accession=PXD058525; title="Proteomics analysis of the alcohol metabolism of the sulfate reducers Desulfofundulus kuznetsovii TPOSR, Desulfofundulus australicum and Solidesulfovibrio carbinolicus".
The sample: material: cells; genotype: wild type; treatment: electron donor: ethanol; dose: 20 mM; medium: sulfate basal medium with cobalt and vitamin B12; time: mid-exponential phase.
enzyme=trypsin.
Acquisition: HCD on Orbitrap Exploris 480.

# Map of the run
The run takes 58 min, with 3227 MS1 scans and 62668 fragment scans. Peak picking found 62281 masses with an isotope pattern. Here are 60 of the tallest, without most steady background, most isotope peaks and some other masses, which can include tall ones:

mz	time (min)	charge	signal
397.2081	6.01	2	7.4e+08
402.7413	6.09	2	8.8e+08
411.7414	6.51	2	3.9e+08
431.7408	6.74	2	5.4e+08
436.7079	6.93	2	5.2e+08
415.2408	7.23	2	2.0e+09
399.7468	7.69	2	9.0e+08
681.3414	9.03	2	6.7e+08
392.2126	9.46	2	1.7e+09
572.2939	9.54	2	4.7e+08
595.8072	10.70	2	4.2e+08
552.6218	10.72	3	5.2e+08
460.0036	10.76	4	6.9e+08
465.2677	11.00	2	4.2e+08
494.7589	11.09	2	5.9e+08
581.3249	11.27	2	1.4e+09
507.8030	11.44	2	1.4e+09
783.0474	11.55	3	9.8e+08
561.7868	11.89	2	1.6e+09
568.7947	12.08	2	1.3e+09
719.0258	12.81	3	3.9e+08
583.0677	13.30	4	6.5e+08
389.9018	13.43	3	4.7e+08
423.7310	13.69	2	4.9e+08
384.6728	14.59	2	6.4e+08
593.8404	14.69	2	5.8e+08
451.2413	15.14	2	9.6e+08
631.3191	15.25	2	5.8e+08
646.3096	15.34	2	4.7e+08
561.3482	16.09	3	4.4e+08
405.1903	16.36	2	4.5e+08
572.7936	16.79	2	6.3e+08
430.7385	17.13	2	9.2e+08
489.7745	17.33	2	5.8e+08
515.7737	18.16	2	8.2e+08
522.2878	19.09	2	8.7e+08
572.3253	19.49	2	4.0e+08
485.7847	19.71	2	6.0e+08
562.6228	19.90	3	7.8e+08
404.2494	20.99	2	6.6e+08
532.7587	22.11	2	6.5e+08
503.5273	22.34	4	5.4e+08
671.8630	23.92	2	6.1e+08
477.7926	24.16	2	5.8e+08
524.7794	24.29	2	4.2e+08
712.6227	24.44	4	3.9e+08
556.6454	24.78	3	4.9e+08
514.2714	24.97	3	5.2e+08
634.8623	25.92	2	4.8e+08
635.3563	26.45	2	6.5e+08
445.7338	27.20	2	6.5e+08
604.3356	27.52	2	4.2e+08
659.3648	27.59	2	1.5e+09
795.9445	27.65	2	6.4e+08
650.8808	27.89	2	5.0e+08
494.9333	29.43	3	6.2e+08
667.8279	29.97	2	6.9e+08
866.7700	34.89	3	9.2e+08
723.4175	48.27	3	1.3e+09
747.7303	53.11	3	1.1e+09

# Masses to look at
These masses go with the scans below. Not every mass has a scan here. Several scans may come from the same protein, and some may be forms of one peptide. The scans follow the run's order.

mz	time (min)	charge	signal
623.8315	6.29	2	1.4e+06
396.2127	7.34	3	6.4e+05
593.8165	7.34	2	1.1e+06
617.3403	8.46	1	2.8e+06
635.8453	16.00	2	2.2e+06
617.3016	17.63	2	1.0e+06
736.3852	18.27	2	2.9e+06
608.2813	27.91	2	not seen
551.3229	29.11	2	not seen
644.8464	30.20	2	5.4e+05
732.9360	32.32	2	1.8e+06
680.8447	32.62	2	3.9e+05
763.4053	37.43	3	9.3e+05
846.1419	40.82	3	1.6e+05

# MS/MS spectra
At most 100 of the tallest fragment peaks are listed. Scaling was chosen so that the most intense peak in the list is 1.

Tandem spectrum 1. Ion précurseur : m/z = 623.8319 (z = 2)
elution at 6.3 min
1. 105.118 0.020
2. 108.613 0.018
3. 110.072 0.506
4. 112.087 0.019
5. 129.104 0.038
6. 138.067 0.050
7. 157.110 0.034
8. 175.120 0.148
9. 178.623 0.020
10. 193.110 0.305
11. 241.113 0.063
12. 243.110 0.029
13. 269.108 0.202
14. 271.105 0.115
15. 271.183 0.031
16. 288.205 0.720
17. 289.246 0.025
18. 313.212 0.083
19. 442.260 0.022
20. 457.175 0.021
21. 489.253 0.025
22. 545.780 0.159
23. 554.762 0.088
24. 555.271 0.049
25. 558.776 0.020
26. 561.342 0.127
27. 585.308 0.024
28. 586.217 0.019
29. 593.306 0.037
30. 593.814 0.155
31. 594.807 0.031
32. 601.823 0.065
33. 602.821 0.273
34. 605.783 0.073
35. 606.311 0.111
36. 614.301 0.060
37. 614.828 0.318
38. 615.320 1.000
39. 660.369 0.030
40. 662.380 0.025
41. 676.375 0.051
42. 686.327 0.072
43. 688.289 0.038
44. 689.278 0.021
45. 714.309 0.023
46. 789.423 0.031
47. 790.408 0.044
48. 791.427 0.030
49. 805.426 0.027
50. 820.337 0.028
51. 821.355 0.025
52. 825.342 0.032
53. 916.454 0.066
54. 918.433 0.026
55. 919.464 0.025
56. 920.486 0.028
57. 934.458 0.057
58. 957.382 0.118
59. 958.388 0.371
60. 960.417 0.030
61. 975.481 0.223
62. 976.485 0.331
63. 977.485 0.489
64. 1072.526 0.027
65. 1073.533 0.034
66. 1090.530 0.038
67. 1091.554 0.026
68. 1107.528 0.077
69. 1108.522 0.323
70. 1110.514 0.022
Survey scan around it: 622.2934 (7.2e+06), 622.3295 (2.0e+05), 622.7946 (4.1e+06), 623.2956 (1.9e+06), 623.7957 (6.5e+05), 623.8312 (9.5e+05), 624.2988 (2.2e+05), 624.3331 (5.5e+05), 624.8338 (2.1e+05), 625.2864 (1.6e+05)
Matches:
1) RREEDLTTAR (confident, 99%)
From: Sensory/regulatory protein RpfC (C3Y92_08115, A0A4P6HJY6, Solidesulfovibrio carbinolicus)
Ion assignments:
mz,ion
615.320,parent-NH3²⁺
614.828,parent-H2O²⁺
545.780,y9²⁺
175.120,y1
561.342,y5
313.212,b2
686.327,b5
916.454,y8-H2O
934.458,y8
676.375,y6
1073.533,y9-NH3
157.110,y1-H2O
1072.526,b9
805.426,y7
442.260,b3
112.087,Imm-R-NH3

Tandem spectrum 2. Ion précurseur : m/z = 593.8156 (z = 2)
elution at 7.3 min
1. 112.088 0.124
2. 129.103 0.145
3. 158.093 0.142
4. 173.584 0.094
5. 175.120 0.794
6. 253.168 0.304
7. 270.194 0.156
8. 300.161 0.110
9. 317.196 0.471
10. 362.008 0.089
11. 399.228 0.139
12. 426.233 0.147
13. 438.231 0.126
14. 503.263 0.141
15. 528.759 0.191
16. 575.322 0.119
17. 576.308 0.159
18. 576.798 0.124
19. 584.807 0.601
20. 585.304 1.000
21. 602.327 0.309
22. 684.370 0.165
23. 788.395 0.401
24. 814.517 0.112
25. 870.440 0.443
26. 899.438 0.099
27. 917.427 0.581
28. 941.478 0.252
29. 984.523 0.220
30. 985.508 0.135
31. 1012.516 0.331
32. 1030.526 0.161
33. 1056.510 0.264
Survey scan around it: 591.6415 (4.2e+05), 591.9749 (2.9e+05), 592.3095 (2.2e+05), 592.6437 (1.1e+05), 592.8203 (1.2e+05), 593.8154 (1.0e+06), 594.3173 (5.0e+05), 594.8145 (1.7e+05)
Matches:
1) IREGEVGEAAR (confident, 99%)
From: Sensory/regulatory protein RpfC (C3Y92_08115, A0A4P6HJY6, Solidesulfovibrio carbinolicus)
Ion assignments:
mz,ion
585.304,b5
175.120,y1
584.807,parent-H2O²⁺
917.427,y9
317.196,y3
870.440,b8
788.395,y8
1012.516,b10
602.327,y6
253.168,b2-NH3
1056.510,y10-NH3
941.478,b9
984.523,a10
528.759,y10-NH3²⁺
684.370,b6
270.194,b2
158.093,y1-NH3
503.263,y5
112.088,Imm-R-NH3
899.438,y9-H2O

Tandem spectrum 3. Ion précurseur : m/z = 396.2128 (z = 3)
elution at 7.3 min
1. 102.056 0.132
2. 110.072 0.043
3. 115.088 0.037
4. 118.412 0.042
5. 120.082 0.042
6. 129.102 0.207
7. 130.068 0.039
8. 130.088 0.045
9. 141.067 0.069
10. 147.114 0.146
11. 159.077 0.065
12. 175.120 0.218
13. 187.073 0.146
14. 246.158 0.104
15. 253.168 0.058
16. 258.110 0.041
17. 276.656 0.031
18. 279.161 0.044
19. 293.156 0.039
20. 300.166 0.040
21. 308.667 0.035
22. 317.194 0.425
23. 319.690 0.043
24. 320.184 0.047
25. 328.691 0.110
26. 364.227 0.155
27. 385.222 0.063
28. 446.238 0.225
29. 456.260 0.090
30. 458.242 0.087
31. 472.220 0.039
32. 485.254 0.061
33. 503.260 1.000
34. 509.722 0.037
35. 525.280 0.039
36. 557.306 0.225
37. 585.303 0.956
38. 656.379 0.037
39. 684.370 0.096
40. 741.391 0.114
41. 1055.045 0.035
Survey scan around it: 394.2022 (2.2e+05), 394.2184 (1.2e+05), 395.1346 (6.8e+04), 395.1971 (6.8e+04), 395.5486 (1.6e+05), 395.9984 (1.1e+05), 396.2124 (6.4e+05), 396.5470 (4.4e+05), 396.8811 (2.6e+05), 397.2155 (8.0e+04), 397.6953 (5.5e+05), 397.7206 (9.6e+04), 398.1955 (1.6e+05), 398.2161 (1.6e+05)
The same neutral mass as scan 2, in a different charge state and at about the same time. The peaks in common include scan 2's b5, b6, y1, y3 and y5.
Matches:
1) IREGEVGEAAR (confident, 99%)
From: Sensory/regulatory protein RpfC (C3Y92_08115, A0A4P6HJY6, Solidesulfovibrio carbinolicus)
Ion assignments:
mz,ion
503.260,y5
585.303,b5
317.194,y3
446.238,y4
557.306,a5
175.120,y1
187.073,internal-EG
102.056,Imm-E
741.391,b7
246.158,y2
684.370,b6
456.260,b4
159.077,internal-EG-CO
485.254,y5-H2O
253.168,b2-NH3
258.110,internal-GEA
300.166,y3-NH3
472.220,internal-REGE
293.156,b5²⁺
656.379,a6

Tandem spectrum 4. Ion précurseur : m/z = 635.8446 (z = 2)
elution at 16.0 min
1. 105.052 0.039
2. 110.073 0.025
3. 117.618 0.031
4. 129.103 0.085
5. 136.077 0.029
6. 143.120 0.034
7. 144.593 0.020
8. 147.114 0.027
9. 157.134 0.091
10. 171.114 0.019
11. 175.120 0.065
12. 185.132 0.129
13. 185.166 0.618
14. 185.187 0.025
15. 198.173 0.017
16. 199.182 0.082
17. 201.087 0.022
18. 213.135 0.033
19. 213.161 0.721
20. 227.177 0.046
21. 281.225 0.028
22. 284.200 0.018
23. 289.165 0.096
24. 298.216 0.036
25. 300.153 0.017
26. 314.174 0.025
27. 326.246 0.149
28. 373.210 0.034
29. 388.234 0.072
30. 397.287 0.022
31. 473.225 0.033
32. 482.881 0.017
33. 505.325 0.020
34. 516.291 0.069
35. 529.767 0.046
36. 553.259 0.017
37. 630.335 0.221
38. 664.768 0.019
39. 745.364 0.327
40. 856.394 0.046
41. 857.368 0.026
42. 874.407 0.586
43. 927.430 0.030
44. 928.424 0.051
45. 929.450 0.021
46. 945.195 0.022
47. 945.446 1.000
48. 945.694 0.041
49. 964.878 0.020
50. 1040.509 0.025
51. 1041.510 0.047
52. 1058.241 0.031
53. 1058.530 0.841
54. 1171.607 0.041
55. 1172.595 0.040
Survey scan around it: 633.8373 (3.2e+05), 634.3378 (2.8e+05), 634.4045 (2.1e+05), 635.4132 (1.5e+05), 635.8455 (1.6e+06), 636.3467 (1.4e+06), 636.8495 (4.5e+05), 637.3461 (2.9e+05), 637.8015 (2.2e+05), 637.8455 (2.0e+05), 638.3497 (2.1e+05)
Matches:
1) VLLAEDNQVNR (confident, 99%)
From: Sensory/regulatory protein RpfC (C3Y92_08115, A0A4P6HJY6, Solidesulfovibrio carbinolicus)
Ion assignments:
mz,ion
945.446,y8
1058.530,y9
213.161,b2
185.166,a2
874.407,y7
745.364,y6
630.335,y5
326.246,b3
289.165,y2
199.182,internal-LL-CO
388.234,y3
516.291,y4
175.120,y1
928.424,y8-NH3
1041.510,y9-NH3
529.767,y9²⁺
856.394,y7-H2O
227.177,internal-LL
1171.607,y10
298.216,internal-LLA
473.225,y8²⁺
927.430,y8-H2O
314.174,internal-LAE
397.287,b4
201.087,internal-AE

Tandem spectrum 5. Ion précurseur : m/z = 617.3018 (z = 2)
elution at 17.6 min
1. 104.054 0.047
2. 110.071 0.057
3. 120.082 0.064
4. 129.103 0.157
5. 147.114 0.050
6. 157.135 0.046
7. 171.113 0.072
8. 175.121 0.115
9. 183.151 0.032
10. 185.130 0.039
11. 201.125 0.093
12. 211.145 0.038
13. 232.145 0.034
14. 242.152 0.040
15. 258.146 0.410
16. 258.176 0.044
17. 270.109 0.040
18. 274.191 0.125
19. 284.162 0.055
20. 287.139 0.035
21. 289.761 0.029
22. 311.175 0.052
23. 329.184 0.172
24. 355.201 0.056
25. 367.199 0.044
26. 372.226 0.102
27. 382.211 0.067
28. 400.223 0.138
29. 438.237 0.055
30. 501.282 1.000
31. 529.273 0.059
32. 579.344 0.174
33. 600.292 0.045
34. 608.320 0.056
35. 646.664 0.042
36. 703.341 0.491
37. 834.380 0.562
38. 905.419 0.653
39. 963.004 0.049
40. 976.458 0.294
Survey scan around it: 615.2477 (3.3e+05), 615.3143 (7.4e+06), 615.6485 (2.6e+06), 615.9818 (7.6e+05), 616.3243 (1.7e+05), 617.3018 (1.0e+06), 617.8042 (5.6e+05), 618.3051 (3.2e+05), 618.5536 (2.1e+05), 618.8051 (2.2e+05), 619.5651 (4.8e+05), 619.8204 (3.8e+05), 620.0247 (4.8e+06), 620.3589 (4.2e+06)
Matches:
1) SGLAAMSDPATGR (confident, 99%)
From: Sensory/regulatory protein RpfC (C3Y92_08115, A0A4P6HJY6, Solidesulfovibrio carbinolicus)
Ion assignments:
mz,ion
501.282,y5
905.419,y9
834.380,y8
703.341,y7
258.146,b3
976.458,y10
329.184,b4
400.223,b5
175.121,y1
372.226,a5
171.113,internal-GL
382.211,b5-H2O
311.175,b4-H2O
104.054,Imm-M
157.135,internal-LA-CO
242.152,internal-GLA
185.130,internal-LA
232.145,y2

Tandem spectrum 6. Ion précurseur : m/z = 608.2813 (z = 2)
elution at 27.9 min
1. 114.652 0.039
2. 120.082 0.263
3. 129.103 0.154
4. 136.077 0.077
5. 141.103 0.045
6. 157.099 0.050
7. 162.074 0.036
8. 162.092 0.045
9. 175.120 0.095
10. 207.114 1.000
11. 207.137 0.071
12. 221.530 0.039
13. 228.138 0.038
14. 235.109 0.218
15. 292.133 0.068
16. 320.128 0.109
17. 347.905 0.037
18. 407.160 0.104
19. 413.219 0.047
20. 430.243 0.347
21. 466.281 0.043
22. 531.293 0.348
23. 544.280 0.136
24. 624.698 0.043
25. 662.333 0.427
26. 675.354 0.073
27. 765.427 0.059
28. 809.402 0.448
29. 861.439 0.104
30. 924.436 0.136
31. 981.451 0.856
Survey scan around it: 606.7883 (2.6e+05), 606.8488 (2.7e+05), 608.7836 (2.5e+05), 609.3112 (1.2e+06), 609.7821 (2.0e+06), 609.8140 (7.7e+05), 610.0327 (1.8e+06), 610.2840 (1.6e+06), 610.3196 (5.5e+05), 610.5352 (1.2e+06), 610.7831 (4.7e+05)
Matches:
1) SFGDFMTPASR (confident, 99%)
From: Sensory/regulatory protein RpfC (C3Y92_08115, A0A4P6HJY6, Solidesulfovibrio carbinolicus)
Ion assignments:
mz,ion
207.114,a2
981.451,y9
809.402,y7
662.333,y6
531.293,y5
430.243,y4
120.082,Imm-F
235.109,b2
924.436,y8
320.128,internal-FGD
407.160,b4
175.120,y1
292.133,b3
413.219,y4-NH3

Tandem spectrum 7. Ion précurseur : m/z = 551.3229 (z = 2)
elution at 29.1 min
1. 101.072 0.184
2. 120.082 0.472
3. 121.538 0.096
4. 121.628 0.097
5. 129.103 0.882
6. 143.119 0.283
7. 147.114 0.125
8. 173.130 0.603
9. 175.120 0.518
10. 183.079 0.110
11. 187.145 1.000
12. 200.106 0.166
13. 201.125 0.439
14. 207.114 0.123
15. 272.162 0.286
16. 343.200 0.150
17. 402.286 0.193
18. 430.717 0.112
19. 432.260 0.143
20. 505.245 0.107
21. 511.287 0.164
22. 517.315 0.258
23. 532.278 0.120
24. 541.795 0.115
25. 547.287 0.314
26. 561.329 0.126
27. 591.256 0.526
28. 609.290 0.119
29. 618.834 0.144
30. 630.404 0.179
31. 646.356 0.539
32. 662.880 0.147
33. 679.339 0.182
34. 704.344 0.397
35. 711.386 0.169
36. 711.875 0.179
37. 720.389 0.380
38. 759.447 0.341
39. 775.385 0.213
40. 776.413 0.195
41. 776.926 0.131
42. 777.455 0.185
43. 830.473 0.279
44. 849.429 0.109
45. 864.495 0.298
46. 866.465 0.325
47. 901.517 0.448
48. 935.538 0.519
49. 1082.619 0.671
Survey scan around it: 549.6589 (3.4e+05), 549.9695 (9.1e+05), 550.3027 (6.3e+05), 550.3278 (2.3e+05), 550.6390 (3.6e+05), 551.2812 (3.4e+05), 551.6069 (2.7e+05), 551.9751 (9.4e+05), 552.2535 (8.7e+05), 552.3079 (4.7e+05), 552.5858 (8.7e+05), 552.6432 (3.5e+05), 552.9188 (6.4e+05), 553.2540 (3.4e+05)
Matches:
1) SLAALVDVTGR (confident, 99%)
From: Sensory/regulatory protein RpfC (C3Y92_08115, A0A4P6HJY6, Solidesulfovibrio carbinolicus)
Ion assignments:
mz,ion
173.130,a2
646.356,y6
175.120,y1
901.517,y9
201.125,b2
759.447,y7
547.287,y5
272.162,b3
830.473,y8
343.200,b4
432.260,y4

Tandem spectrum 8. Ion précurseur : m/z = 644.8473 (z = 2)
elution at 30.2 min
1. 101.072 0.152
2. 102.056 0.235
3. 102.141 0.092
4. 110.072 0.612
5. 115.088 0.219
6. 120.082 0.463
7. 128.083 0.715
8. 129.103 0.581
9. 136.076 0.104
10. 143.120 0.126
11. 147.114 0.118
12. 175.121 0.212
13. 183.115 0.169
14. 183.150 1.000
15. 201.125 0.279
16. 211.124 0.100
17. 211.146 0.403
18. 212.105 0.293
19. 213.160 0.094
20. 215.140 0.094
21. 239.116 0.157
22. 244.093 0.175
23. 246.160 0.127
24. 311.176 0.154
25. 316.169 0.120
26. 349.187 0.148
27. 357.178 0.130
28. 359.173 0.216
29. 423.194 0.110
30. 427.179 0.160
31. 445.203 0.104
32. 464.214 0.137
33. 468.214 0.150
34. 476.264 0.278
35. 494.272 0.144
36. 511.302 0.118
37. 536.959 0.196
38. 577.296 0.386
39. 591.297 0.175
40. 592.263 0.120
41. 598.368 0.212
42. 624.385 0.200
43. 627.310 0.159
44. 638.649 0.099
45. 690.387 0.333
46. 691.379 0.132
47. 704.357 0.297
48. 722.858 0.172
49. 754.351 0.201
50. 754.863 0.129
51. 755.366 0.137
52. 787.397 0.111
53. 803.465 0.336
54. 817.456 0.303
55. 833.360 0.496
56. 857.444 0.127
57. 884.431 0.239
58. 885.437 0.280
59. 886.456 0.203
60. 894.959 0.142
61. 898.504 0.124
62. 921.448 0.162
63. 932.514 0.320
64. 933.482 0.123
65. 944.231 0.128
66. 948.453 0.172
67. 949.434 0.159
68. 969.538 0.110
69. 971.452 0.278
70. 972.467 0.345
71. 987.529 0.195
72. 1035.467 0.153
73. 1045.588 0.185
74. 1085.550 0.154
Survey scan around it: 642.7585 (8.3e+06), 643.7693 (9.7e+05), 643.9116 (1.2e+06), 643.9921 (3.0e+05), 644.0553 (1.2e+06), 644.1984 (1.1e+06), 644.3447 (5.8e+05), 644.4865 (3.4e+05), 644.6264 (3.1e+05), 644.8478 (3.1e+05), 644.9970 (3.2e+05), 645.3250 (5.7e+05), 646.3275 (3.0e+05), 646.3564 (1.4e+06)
Matches:
1) ENLELILDSSR (confident, 99%)
From: Sensory/regulatory protein RpfC (C3Y92_08115, A0A4P6HJY6, Solidesulfovibrio carbinolicus)
Ion assignments:
mz,ion
577.296,y5
803.465,y7
690.387,y6
932.514,y8
102.056,a1
175.121,y1
1045.588,y9
244.093,b2
468.214,b4-H2O
349.187,y3
464.214,y4
357.178,b3

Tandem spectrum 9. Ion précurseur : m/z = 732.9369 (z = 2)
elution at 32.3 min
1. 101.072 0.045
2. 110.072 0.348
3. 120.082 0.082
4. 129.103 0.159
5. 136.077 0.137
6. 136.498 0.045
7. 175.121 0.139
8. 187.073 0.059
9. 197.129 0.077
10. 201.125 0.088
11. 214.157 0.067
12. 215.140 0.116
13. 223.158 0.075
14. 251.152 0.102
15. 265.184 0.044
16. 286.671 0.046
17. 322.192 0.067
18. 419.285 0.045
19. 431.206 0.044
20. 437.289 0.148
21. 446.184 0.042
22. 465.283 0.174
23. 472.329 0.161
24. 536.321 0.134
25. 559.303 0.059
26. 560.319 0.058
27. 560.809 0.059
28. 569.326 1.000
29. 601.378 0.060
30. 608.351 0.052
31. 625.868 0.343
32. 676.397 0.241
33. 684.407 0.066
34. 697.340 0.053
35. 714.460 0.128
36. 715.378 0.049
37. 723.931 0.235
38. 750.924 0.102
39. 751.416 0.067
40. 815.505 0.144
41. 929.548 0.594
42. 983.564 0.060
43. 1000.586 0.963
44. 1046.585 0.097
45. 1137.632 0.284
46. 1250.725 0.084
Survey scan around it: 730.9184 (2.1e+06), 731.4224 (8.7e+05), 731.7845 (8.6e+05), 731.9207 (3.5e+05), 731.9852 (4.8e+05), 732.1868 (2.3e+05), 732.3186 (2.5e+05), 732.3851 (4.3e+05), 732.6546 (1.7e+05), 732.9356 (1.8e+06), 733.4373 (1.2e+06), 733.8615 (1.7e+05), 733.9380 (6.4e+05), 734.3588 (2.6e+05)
Matches:
1) LTLHANTLEALLR (confident, 99%)
From: Sensory/regulatory protein RpfC (C3Y92_08115, A0A4P6HJY6, Solidesulfovibrio carbinolicus)
Ion assignments:
mz,ion
569.326,y10²⁺
1000.586,y9
929.548,y8
110.072,Imm-H
625.868,y11²⁺
1137.632,y10
676.397,y12²⁺
723.931,parent-H2O²⁺
465.283,b4
472.329,y4
437.289,a4
815.505,y7
175.121,y1
536.321,b5
714.460,y6
215.140,b2
251.152,internal-LH
1046.585,b10-H2O
1250.725,y11
197.129,b2-H2O
223.158,internal-LH-CO
751.416,b7
322.192,internal-LHA
601.378,y5
983.564,y9-NH3
560.809,y10-NH3²⁺
560.319,y10-H2O²⁺

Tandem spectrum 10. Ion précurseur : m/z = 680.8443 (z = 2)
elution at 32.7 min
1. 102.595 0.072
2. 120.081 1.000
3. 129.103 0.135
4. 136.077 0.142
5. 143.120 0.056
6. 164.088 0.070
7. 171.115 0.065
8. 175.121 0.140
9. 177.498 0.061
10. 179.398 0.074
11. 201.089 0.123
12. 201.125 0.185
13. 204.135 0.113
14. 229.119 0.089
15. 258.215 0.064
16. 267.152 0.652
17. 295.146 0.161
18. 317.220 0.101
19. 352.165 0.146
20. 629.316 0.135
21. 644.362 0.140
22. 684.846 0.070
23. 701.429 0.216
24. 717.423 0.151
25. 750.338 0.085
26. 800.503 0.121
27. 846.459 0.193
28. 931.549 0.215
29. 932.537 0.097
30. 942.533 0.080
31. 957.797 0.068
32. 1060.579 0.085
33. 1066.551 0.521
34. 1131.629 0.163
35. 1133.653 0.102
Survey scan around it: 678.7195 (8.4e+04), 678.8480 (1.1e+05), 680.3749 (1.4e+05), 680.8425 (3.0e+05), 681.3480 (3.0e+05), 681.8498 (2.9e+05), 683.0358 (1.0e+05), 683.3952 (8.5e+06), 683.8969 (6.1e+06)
Matches:
1) FFGYESEALLGK (confident, 99%)
From: Sensory/regulatory protein RpfC (C3Y92_08115, A0A4P6HJY6, Solidesulfovibrio carbinolicus)
Ion assignments:
mz,ion
120.081,Imm-F
267.152,a2
1066.551,y10
846.459,y8
295.146,b2
717.423,y7
352.165,b3
136.077,Imm-Y
129.103,y1-H2O
201.089,internal-EA
204.135,y2
317.220,y3
171.115,internal-LG
143.120,internal-LG-CO
Further peaks fit a co-eluting peptide: EVAEMVNIISVR (2+), giving y1 175.121, b2 229.119, y6 701.429, y7 800.503, y8 931.549, y9 1060.579, y10 1131.629

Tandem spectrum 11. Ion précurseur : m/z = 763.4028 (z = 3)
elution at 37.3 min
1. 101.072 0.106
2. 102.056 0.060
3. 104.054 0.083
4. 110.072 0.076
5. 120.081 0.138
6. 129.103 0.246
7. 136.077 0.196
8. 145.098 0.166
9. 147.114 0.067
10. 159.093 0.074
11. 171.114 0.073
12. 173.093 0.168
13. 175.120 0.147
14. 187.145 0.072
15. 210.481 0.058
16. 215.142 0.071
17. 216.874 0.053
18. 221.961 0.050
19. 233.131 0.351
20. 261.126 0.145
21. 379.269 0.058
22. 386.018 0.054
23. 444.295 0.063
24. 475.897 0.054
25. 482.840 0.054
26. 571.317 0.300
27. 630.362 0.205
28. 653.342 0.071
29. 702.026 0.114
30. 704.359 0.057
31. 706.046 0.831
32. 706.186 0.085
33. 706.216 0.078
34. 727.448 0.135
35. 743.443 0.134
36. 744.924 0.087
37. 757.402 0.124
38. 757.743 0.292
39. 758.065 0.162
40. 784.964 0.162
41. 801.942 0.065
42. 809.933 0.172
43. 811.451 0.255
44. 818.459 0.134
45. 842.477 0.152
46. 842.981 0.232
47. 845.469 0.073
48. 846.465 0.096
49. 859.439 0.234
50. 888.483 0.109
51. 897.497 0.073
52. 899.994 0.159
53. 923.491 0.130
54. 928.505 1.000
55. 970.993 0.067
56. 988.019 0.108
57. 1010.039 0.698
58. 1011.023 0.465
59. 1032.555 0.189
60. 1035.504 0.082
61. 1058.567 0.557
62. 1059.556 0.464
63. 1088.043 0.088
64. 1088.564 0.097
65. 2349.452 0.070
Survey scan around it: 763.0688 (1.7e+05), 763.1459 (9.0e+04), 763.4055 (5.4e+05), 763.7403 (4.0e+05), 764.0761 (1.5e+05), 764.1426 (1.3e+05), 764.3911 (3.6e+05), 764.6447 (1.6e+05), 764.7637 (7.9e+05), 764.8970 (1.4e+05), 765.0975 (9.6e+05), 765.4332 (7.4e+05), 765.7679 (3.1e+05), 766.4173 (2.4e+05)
Matches:
1) ATPYGDDDINRLTLLGEGVLR (confident, 99%)
From: Sensory/regulatory protein RpfC (C3Y92_08115, A0A4P6HJY6, Solidesulfovibrio carbinolicus)
Ion assignments:
mz,ion
928.505,y17²⁺
706.046,y19³⁺
1010.039,y18²⁺
1058.567,y19²⁺
757.743,parent-H2O³⁺+i
842.981,y15²⁺+i
630.362,y6
136.077,Imm-Y
173.093,b2
145.098,a2
784.964,y14²⁺
899.994,y16²⁺
842.477,y15²⁺
175.120,y1
727.448,y13²⁺
743.443,y7
757.402,parent-H2O³⁺
444.295,y4
102.056,Imm-E

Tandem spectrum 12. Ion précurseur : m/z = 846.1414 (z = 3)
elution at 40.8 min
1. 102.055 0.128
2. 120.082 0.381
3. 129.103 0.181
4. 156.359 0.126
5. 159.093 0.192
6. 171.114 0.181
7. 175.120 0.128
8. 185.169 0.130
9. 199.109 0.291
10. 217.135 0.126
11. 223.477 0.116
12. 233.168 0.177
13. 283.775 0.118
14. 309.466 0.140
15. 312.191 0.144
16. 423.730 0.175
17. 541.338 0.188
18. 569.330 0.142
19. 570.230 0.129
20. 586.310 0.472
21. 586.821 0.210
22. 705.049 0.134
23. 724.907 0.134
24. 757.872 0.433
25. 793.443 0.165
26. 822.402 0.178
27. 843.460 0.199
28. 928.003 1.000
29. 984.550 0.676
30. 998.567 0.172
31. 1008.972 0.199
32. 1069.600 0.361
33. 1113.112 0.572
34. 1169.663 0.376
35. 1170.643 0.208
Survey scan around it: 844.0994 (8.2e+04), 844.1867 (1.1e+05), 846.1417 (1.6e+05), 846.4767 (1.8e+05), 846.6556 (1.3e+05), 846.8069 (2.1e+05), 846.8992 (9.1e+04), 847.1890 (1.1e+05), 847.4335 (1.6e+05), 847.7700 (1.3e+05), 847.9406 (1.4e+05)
Matches:
1) TPLSGIIGLTQMTLTQNPRPEIR (fairly confident, 90%)
From: Sensory/regulatory protein RpfC (C3Y92_08115, A0A4P6HJY6, Solidesulfovibrio carbinolicus)
Ion assignments:
mz,ion
928.003,y16²⁺
984.550,y17²⁺
1113.112,y20²⁺
1169.663,y21²⁺
1069.600,y19²⁺
199.109,b2
541.338,a6
171.114,a2
312.191,b3
569.330,b6
175.120,y1
102.055,Imm-E

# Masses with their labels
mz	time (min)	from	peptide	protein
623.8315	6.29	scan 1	RREEDLTTAR	Sensory/regulatory protein RpfC (A0A4P6HJY6)
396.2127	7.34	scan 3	IREGEVGEAAR	Sensory/regulatory protein RpfC (A0A4P6HJY6)
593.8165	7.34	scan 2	IREGEVGEAAR	Sensory/regulatory protein RpfC (A0A4P6HJY6)
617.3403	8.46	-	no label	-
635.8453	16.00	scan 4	VLLAEDNQVNR	Sensory/regulatory protein RpfC (A0A4P6HJY6)
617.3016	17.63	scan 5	SGLAAMSDPATGR	Sensory/regulatory protein RpfC (A0A4P6HJY6)
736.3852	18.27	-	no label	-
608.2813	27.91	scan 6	SFGDFMTPASR	Sensory/regulatory protein RpfC (A0A4P6HJY6)
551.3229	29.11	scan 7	SLAALVDVTGR	Sensory/regulatory protein RpfC (A0A4P6HJY6)
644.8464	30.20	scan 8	ENLELILDSSR	Sensory/regulatory protein RpfC (A0A4P6HJY6)
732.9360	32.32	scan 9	LTLHANTLEALLR	Sensory/regulatory protein RpfC (A0A4P6HJY6)
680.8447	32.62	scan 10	FFGYESEALLGK	Sensory/regulatory protein RpfC (A0A4P6HJY6)
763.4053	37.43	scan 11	ATPYGDDDINRLTLLGEGVLR	Sensory/regulatory protein RpfC (A0A4P6HJY6)
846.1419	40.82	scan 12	TPLSGIIGLTQMTLTQNPRPEIR	Sensory/regulatory protein RpfC (A0A4P6HJY6)

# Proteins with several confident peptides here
- Scans 1, 2, 3, 4, 5, 6, 7, 8, 9, 10, 11 and 12: 11 peptides of Sensory/regulatory protein RpfC (C3Y92_08115, A0A4P6HJY6, Solidesulfovibrio carbinolicus). These scans cover residues 58-68, 118-128, 172-183, 262-274, 302-314, 383-403, 409-418, 441-474, 679-689 and 742-752 of its 919 residues.